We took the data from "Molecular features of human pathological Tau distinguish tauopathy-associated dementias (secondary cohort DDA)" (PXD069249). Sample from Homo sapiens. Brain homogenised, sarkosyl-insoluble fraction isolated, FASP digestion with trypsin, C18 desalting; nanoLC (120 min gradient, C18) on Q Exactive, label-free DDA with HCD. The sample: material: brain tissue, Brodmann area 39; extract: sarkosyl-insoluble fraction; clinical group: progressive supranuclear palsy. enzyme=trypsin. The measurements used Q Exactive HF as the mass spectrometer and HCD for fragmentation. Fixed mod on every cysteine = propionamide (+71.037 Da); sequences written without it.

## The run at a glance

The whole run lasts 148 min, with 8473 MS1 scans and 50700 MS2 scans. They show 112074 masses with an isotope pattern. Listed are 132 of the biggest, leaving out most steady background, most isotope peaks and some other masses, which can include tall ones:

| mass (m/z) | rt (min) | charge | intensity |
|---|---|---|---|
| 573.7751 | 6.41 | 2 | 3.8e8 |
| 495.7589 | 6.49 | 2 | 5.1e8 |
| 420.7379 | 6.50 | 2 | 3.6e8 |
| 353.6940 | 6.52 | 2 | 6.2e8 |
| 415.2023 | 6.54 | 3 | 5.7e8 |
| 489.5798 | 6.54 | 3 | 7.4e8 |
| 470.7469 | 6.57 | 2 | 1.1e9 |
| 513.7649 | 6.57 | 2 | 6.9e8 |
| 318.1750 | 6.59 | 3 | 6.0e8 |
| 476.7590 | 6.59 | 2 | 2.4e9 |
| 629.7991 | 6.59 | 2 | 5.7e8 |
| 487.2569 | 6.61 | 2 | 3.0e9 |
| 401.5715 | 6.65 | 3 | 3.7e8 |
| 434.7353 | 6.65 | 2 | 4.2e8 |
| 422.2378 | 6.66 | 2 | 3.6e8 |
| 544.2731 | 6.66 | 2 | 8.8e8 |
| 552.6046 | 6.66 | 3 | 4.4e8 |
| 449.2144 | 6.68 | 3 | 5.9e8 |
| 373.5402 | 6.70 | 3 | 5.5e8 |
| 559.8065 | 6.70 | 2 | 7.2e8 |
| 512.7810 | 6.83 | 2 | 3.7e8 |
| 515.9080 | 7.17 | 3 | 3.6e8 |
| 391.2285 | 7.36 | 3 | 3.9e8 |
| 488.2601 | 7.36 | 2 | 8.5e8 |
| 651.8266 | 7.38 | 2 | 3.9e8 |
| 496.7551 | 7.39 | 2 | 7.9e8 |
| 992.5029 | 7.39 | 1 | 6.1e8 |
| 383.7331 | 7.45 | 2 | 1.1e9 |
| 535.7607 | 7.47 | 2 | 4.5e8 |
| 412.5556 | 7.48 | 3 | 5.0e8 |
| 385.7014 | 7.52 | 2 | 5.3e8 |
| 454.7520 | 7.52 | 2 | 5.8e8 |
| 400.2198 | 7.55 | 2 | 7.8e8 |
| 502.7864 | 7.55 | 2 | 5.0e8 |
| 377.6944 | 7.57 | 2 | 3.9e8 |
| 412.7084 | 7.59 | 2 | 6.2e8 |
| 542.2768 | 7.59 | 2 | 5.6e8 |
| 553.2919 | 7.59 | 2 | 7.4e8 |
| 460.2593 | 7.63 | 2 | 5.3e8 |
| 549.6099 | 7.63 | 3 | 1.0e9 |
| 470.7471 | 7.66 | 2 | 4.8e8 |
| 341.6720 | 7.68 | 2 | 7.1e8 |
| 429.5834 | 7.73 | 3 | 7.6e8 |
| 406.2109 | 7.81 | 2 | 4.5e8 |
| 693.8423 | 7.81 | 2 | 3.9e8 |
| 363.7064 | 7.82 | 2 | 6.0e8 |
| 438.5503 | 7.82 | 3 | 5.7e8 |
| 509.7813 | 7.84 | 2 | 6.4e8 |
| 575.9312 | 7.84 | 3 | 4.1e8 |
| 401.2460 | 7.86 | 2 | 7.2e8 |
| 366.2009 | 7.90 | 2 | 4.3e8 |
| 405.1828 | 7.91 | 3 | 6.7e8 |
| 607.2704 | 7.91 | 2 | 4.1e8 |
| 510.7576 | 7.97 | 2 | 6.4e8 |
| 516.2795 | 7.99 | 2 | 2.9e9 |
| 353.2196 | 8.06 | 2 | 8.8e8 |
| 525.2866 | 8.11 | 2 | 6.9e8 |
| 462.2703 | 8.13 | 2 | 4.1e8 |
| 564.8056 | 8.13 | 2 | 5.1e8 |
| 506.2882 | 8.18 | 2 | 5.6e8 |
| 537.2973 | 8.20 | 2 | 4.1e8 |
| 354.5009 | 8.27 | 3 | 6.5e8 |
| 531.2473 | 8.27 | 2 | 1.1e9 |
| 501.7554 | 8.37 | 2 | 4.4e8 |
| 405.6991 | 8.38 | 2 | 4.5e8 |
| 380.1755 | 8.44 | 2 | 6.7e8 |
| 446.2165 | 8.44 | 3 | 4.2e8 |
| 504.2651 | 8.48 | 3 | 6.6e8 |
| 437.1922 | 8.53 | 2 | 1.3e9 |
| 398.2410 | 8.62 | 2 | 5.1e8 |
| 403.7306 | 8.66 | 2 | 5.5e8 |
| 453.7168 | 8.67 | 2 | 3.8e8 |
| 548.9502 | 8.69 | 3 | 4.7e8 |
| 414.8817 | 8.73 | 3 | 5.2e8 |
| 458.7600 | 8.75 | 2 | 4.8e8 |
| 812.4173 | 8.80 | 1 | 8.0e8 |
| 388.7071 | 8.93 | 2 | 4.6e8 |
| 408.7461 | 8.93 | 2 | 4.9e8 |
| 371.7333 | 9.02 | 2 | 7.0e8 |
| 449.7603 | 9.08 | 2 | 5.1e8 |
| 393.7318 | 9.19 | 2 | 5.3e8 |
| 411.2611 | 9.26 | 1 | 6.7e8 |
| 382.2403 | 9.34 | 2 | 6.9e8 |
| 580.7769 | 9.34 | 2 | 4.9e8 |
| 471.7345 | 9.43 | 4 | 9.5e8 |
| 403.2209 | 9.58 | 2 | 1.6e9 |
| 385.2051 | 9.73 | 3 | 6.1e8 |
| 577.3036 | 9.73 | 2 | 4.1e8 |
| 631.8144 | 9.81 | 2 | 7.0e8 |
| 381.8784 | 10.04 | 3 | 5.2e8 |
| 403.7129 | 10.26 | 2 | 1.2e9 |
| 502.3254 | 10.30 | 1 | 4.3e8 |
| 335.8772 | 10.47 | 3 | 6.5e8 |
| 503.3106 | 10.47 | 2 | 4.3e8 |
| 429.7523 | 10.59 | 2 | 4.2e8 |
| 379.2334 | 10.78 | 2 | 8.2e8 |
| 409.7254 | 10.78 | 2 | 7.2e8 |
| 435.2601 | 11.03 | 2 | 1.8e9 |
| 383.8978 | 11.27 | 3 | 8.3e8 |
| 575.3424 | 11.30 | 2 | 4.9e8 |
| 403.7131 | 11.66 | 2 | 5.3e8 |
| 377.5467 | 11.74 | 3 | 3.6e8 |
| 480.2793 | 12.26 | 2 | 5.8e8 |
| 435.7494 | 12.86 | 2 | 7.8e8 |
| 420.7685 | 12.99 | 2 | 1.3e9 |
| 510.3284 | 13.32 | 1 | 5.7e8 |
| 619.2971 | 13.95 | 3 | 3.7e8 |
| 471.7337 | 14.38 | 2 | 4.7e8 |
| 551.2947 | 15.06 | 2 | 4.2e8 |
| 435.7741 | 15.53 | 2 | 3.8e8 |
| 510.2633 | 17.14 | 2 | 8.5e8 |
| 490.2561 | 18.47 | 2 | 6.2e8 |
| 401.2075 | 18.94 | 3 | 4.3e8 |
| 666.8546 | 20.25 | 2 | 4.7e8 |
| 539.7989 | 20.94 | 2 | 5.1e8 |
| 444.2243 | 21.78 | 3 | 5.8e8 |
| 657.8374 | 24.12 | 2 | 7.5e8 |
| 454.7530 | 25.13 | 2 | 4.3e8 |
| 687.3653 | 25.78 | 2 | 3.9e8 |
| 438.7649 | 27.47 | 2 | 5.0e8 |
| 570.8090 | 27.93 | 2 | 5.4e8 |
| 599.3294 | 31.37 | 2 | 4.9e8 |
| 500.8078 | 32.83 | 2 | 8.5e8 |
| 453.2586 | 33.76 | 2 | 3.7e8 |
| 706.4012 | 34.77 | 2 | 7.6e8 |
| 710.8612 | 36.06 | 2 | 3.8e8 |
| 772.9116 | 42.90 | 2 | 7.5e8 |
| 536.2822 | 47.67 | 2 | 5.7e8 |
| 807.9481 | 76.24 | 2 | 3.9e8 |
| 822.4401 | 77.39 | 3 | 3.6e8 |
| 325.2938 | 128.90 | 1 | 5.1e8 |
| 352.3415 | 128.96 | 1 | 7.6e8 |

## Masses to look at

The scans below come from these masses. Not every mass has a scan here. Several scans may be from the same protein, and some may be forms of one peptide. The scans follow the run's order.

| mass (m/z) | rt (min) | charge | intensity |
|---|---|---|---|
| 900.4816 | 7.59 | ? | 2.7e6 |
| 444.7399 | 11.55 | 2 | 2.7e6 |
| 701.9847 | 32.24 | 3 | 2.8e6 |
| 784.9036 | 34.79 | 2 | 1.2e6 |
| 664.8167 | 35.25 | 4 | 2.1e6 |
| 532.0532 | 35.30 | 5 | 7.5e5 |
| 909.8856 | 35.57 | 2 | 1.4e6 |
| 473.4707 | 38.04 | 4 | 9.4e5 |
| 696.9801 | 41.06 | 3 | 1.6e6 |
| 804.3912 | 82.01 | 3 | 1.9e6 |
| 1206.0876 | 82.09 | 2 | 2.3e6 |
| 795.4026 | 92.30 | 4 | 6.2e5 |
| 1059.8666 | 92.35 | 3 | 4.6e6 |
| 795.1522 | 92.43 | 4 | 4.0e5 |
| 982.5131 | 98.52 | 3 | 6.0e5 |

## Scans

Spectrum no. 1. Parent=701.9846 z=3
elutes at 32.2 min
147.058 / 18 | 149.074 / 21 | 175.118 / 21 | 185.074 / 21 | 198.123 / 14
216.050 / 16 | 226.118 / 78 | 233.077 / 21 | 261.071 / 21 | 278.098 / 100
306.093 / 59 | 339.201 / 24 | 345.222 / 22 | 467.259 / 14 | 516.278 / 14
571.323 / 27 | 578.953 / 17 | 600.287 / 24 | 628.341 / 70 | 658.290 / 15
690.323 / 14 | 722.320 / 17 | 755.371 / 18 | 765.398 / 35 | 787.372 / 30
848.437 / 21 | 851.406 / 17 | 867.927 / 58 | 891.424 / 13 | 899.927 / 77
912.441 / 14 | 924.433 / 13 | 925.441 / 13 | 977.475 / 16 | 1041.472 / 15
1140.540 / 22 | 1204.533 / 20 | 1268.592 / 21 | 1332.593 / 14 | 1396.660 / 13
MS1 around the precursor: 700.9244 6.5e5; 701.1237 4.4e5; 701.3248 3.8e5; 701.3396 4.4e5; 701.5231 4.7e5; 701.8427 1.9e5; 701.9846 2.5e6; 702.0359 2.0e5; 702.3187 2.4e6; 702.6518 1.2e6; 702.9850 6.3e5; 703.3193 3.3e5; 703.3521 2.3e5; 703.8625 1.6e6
Best candidate: MCPQLQQYEM(+15.99)HGPEGLR
Confidence: very strong, 99%
Ion assignments: a2 = 278.10, int PQ = 226.12, y15++ = 899.93, y6 = 628.34, b2 = 306.09, y15-CH4SO++ = 867.93, y7 = 765.40, y13++ = 787.37, y5 = 571.32, y15+++ = 600.29, int PQL = 339.20, y3 = 345.22, y10-CH4SO = 1140.54, y8-CH4SO = 848.44, y1 = 175.12, y11-CH4SO = 1268.59, y10 = 1204.53, y13-CH4SO++ = 755.37, y12-NH3++ = 722.32, y14++ = 851.41, y9-CH4SO = 977.48, y11-NH3++ = 658.29, y9 = 1041.47, int PQ-CO = 198.12, y11 = 1332.59, y8 = 912.44, int PQLQ = 467.26, y15-NH3++ = 891.42, y12-CH4SO = 1396.66

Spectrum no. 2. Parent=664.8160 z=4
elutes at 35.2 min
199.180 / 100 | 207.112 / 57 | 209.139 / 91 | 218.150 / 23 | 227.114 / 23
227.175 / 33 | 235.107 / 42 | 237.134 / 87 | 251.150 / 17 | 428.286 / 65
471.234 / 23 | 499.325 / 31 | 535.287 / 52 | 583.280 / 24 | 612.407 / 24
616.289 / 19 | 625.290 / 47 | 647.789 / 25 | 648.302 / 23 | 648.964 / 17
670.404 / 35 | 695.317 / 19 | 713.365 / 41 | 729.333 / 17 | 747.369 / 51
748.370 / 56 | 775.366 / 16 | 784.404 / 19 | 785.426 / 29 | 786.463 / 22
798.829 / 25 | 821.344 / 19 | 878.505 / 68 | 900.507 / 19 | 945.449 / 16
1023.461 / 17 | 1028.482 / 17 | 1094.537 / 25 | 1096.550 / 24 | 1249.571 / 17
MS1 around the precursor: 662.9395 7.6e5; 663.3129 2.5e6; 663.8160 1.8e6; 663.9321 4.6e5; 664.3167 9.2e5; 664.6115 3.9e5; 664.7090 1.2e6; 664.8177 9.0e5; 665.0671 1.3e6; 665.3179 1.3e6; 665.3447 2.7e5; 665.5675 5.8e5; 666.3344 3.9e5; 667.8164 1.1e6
Best candidate: SFVHLEPMSHELPCGHTQTVQAH
Confidence: strong, 90%
Ion assignments: a2 = 207.11, y11++ = 625.29, b2 = 235.11, b6 = 713.37, b11++ = 647.79, b10++ = 583.28, b4 = 471.23, y2 = 227.11, int PMSHEL = 695.32, y7 = 784.40, y16+++ = 616.29, y19+++ = 729.33, y11 = 1249.57, b9 = 1028.48

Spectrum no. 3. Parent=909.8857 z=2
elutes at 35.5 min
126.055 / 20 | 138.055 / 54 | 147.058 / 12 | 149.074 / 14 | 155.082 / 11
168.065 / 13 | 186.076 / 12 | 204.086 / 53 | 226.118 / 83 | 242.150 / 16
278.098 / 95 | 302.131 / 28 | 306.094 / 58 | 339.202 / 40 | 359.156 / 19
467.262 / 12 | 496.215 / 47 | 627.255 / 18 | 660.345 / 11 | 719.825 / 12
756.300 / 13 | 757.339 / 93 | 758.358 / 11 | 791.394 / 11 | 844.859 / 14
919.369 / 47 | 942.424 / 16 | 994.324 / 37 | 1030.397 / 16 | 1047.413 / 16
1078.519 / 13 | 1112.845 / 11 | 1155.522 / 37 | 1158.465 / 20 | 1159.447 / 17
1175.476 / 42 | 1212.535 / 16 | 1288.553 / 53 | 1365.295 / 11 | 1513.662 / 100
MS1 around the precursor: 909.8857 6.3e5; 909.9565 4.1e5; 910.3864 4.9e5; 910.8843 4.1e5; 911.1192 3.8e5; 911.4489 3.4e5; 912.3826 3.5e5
Relative to scan 1, this peptide measures about 285.18 Da lighter. Recurring here: scan 1's b2. Shifted by that mass, divided by the ion's charge: that scan's y8 to 627.26 (y6 here), y9 to 756.30 (y7 here), y10 to 919.37 (y8 here), y11 to 1047.41 (y9 here), y15++ to 757.34 (y13++ here).
Best candidate: MCPQLQQYEMHGPEG
Confidence: very strong, 99%
Ion assignments: y13 = 1513.66, a2 = 278.10, y13++ = 757.34, int PQ = 226.12, b2 = 306.09, y11 = 1288.55, y8 = 919.37, y5 = 496.22, y10 = 1175.48, int PQL = 339.20, y3 = 302.13, y10-NH3 = 1158.47, y4 = 359.16, y6 = 627.26, y9 = 1047.41, int QL = 242.15, y9-NH3 = 1030.40, y7 = 756.30, int PQLQ = 467.26, int GP = 155.08

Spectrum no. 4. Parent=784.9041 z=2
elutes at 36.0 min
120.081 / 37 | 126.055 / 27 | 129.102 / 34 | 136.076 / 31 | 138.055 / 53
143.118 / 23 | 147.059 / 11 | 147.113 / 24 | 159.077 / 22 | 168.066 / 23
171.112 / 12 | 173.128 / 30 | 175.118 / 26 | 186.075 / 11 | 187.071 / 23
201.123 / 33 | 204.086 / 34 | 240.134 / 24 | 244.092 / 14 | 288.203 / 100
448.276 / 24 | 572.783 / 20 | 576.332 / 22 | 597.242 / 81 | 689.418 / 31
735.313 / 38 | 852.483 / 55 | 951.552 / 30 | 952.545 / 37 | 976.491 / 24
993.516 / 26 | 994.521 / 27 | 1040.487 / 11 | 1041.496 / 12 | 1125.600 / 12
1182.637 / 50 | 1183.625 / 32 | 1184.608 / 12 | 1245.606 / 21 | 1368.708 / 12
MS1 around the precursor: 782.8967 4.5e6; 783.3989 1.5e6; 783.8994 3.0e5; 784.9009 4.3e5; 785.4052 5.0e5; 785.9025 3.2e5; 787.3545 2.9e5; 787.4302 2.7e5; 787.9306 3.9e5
Best candidate: VTGEGCVYLQTSLK
Confidence: very strong, 99%
Ion assignments: y7 = 852.48, y1-H2O = 129.10, b2 = 201.12, y6 = 689.42, immonium Y = 136.08, y8 = 951.55, a2 = 173.13, y4 = 448.28, y1 = 147.11, b3-H2O = 240.13, y5 = 576.33, int GEG = 244.09, y9 = 1125.60

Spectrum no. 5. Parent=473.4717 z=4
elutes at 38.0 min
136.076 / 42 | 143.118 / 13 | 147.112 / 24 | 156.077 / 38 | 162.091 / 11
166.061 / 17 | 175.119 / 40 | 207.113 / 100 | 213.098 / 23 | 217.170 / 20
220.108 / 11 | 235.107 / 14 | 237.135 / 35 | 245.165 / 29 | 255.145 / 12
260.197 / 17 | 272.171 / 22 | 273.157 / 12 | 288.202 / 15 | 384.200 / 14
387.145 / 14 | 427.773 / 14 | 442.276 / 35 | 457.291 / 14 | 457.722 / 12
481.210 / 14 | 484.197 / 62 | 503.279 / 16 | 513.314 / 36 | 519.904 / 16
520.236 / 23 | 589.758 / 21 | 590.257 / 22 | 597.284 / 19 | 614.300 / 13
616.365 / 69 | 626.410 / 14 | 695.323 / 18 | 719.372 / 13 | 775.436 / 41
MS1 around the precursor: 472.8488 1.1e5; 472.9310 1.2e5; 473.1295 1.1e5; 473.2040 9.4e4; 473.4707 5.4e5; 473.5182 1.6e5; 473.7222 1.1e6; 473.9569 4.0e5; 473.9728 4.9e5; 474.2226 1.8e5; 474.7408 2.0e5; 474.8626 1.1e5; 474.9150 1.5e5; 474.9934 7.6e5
Best candidate: SFVHLEPMSHELPCGH
Confidence: very strong, 99%
Ion assignments: a2 = 207.11, y4 = 484.20, y1 = 156.08, y13+++ isotope = 520.24, y2 = 213.10, y10++ isotope = 590.26, y10++ = 589.76, y5 = 597.28, int PMSHEL = 695.32, y13+++ = 519.90, int FVH = 384.20, y3 = 387.15, b2 = 235.11

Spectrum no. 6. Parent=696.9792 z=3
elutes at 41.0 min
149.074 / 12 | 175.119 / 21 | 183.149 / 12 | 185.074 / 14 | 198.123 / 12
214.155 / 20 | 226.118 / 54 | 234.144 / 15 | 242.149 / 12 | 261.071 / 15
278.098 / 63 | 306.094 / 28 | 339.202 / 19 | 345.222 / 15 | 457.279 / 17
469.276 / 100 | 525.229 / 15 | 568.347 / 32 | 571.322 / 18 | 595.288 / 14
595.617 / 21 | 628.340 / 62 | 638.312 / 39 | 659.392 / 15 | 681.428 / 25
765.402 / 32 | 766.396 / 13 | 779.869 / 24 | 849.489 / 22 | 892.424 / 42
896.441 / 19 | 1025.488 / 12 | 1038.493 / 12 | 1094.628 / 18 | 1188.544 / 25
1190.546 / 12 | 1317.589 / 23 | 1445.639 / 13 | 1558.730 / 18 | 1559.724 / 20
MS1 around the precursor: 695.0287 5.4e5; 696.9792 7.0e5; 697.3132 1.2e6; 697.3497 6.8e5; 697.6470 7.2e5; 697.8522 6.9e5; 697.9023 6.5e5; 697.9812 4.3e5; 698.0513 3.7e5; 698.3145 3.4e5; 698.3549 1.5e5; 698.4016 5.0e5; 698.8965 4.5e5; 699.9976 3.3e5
Compared with scan 1, the neutral mass is about 15.02 Da lighter. Shared peaks include that scan's b2, y1, y3, y5, y6 and y7. Moved by the same mass, divided by the ion's charge: that scan's y11 to 1317.59, y13++ to 779.87, y15++ to 892.42, y15+++ to 595.29.
Best candidate: MCPQLQQ(+0.98)YEMHGPEGLR
Confidence: strong, 90%
Competing matches: MCPQLQ(+0.98)QYEMHGPEGLR [very weak, 5%]
Localization is not certain.
Ion assignments (best match): a2 = 278.10, y6 = 628.34, int PQ = 226.12, y15++ = 892.42, y7 = 765.40, b2 = 306.09, y10 = 1188.54, y13++ = 779.87, y11 = 1317.59, y15+++ isotope = 595.62, y1 = 175.12, int QL-CO = 214.16, y13 isotope = 1559.72, y8 = 896.44, int PQL = 339.20, y5 = 571.32, y13 = 1558.73, y3 = 345.22, y15+++ = 595.29, y12 = 1445.64, int QL = 242.15, y9 = 1025.49, int PQ-CO = 198.12

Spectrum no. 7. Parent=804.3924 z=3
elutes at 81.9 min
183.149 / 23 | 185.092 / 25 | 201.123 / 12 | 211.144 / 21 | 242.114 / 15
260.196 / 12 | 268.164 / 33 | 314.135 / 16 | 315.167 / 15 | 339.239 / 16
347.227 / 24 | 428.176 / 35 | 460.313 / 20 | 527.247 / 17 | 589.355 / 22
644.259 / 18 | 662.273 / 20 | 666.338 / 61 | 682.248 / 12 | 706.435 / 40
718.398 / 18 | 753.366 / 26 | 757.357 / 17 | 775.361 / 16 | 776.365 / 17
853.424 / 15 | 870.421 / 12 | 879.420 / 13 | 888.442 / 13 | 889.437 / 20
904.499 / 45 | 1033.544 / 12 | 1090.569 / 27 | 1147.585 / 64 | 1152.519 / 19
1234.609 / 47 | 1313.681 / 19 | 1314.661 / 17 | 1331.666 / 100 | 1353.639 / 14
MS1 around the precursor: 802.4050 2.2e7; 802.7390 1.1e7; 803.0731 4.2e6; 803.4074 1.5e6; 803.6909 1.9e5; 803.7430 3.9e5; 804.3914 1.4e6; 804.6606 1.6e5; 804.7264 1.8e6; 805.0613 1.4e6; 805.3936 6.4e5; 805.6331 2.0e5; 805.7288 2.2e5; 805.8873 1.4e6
Best candidate: ETTFNSLLCPSGGEVSEELSLK
Confidence: very strong, 99%
Ion assignments: y13 = 1331.67, y11 = 1147.59, y13++ = 666.34, y12 = 1234.61, y8 = 904.50, int PSGGE = 428.18, y10 = 1090.57, y14++ = 753.37, int PS = 185.09, y3 = 347.23, y5 = 589.36, b6-H2O = 662.27, y4 = 460.31, b8-NH3 = 889.44, y6 = 718.40, y13-NH3 = 1314.66, int PSGGEV = 527.25, b7-H2O = 775.36, b3-H2O = 314.14, int PSG = 242.11, int NSL = 315.17, b8-H2O = 888.44, y9 = 1033.54, y2 = 260.20, int SL = 201.12

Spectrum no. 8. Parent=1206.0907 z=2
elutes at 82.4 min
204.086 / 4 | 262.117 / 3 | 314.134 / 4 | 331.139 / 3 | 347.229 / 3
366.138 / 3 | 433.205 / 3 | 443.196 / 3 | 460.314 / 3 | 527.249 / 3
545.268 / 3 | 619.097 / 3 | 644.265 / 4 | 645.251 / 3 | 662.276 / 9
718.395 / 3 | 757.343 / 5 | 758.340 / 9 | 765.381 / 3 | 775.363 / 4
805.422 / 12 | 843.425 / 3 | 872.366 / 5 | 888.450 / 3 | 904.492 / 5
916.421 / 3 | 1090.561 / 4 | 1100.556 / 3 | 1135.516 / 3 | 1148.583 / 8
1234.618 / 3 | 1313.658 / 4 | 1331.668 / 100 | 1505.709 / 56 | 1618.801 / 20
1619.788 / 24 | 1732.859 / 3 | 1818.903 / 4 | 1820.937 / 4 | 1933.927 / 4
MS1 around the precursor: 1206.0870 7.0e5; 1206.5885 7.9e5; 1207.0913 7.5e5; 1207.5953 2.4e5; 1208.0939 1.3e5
The same neutral mass as scan 7, at another charge and at about the same time. The peaks in common include scan 7's y3, y4, y6, y8, y10, y12 and y13.
Best candidate: ETTFNSLLCPSGGEVSEELSLK
Confidence: very strong, 99%
Ion assignments: y13 = 1331.67, y14 = 1505.71, y15 = 1618.80, y7 = 805.42, b6-H2O = 662.28, y8 = 904.49, y13-H2O = 1313.66, b7-H2O = 775.36, b3-H2O = 314.13, y10 = 1090.56, y17 = 1818.90, int PSGGEV = 527.25, y6 = 718.40, y3 = 347.23, y4 = 460.31, y12 = 1234.62, b8-H2O = 888.45, int FN = 262.12

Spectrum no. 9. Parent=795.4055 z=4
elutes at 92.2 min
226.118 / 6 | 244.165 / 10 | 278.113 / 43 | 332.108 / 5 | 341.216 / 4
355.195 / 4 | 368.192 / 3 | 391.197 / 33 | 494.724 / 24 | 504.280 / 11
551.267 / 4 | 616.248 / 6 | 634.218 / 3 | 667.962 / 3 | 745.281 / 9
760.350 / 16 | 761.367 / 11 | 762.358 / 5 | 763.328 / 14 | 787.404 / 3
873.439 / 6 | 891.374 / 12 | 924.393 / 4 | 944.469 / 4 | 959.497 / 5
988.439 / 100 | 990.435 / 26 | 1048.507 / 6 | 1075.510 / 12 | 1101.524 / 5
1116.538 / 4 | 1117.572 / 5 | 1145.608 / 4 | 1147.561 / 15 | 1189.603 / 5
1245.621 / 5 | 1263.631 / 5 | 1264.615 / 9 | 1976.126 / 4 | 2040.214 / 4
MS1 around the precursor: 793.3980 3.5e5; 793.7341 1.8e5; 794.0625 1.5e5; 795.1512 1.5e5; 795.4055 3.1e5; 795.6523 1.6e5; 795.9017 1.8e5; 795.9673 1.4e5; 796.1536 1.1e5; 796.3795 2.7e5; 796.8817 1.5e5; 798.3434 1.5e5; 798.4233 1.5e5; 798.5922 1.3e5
Best candidate: YNILPEKEEFPFALGVQTLPQTCDEPK with an M+1 precursor
Confidence: strong, 90%
Ion assignments: y8 = 988.44, b2 = 278.11, b3 = 391.20, y8++ = 494.72, int PEKEEF = 760.35, y6 = 763.33, b4 = 504.28, y2 = 244.17, int PQTCDE = 745.28, int PQ = 226.12, b10-H2O = 1245.62, b10 = 1263.63, y9 = 1101.52, int NIL = 341.22, y9++ = 551.27, y3-H2O = 355.20

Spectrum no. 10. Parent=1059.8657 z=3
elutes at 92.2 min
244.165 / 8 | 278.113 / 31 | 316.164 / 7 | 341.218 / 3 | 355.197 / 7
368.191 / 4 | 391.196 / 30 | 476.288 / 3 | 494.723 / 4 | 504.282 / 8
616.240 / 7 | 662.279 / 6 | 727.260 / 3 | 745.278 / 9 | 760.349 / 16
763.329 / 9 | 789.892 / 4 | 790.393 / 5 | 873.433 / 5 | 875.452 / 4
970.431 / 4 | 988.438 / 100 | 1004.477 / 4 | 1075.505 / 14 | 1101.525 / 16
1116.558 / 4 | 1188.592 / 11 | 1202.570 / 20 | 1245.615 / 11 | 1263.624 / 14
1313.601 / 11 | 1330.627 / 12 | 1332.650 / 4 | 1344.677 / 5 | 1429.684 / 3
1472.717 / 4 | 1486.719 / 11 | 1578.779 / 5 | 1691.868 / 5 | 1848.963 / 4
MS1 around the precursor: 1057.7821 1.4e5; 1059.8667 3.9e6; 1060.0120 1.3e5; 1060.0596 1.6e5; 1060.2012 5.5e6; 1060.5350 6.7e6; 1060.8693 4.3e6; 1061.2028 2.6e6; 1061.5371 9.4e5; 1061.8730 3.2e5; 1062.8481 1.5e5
Best candidate: YNILPEKEEFPFALGVQTLPQTCDEPK
Confidence: very strong, 99%
Ion assignments: y8 = 988.44, b2 = 278.11, b3 = 391.20, y10 = 1202.57, int PEKEEF = 760.35, y9 = 1101.53, b10 = 1263.62, y11 = 1330.63, y13 = 1486.72, y11-NH3 = 1313.60, b10-H2O = 1245.62, int PQTCDE = 745.28, y6 = 763.33, y2 = 244.17, b4 = 504.28, int PQTCD = 616.24, y3-H2O = 355.20, int PFA = 316.16, y5 = 662.28, b13 = 1578.78, b13++ isotope = 790.39, b14 = 1691.87, y8++ = 494.72, b13++ = 789.89, y8-H2O = 970.43, b9 = 1116.56, y12 = 1429.68, int NIL = 341.22, a4 = 476.29

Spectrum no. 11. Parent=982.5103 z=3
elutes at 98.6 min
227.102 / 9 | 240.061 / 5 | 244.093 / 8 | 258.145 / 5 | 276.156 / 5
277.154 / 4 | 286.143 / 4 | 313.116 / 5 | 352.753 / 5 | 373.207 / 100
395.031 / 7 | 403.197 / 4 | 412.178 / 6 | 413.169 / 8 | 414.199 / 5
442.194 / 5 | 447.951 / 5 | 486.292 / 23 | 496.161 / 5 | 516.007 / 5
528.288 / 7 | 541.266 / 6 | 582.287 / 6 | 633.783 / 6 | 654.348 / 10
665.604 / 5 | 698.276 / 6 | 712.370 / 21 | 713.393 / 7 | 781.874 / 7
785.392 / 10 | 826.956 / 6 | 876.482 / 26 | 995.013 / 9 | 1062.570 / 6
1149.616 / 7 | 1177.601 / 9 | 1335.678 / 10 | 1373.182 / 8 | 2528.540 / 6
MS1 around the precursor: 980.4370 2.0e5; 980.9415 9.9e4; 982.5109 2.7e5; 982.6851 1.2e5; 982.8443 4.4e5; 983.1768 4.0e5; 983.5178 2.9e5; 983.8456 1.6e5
Best candidate: AVDQSVLLMKPDAELS(+27.99)ASSVYNLLPEK
Confidence: very weak, 25%
Competing matches: AVDQSVLLMKPDAELSAS(+27.99)SVYNLLPEK [very weak, 10%]
Localization is not certain.
Ion assignments (best match): y3 = 373.21, y7 = 876.48, y4 = 486.29, y12 = 1335.68, int PE = 227.10, y18++ = 995.01, int PDAE = 413.17, int DQ = 244.09, y10 = 1149.62, b6-H2O = 582.29, a3 = 258.15, y2 = 276.16, b4 = 414.20, b3 = 286.14

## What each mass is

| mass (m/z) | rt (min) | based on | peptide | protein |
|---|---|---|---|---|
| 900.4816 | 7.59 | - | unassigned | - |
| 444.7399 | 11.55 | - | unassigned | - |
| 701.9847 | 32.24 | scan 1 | MCPQLQQYEM(+15.99)HGPEGLR | A2M |
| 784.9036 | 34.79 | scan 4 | VTGEGCVYLQTSLK | A2M |
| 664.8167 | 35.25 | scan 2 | SFVHLEPMSHELPCGHTQTVQAH | A2M |
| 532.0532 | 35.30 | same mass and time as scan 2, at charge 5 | SFVHLEPMSHELPCGHTQTVQAH | A2M |
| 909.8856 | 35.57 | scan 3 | MCPQLQQYEMHGPEG | A2M |
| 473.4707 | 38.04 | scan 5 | SFVHLEPMSHELPCGH | A2M |
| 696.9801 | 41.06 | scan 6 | MCPQLQQ(+0.98)YEMHGPEGLR (site uncertain) | A2M |
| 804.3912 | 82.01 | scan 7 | ETTFNSLLCPSGGEVSEELSLK | A2M |
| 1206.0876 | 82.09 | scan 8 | ETTFNSLLCPSGGEVSEELSLK | A2M |
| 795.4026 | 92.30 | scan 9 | YNILPEKEEFPFALGVQTLPQTCDEPK with an M+1 precursor | A2M |
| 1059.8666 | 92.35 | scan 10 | YNILPEKEEFPFALGVQTLPQTCDEPK | A2M |
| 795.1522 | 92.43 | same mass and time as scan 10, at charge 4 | YNILPEKEEFPFALGVQTLPQTCDEPK | A2M |
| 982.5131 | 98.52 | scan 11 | AVDQSVLLMKPDAELS(+27.99)ASSVYNLLPEK (only a guess) | A2M, if the peptide is right |

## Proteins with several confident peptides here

- Scans 1, 2, 3, 4, 5, 6, 7, 8, 9 and 10: 7 peptides of Alpha-2-macroglobulin (A2M, P01023). These scans cover residues 457-479, 688-704, 913-934 and 1316-1356 of its 1474 residues. Scan 11 may belong here too.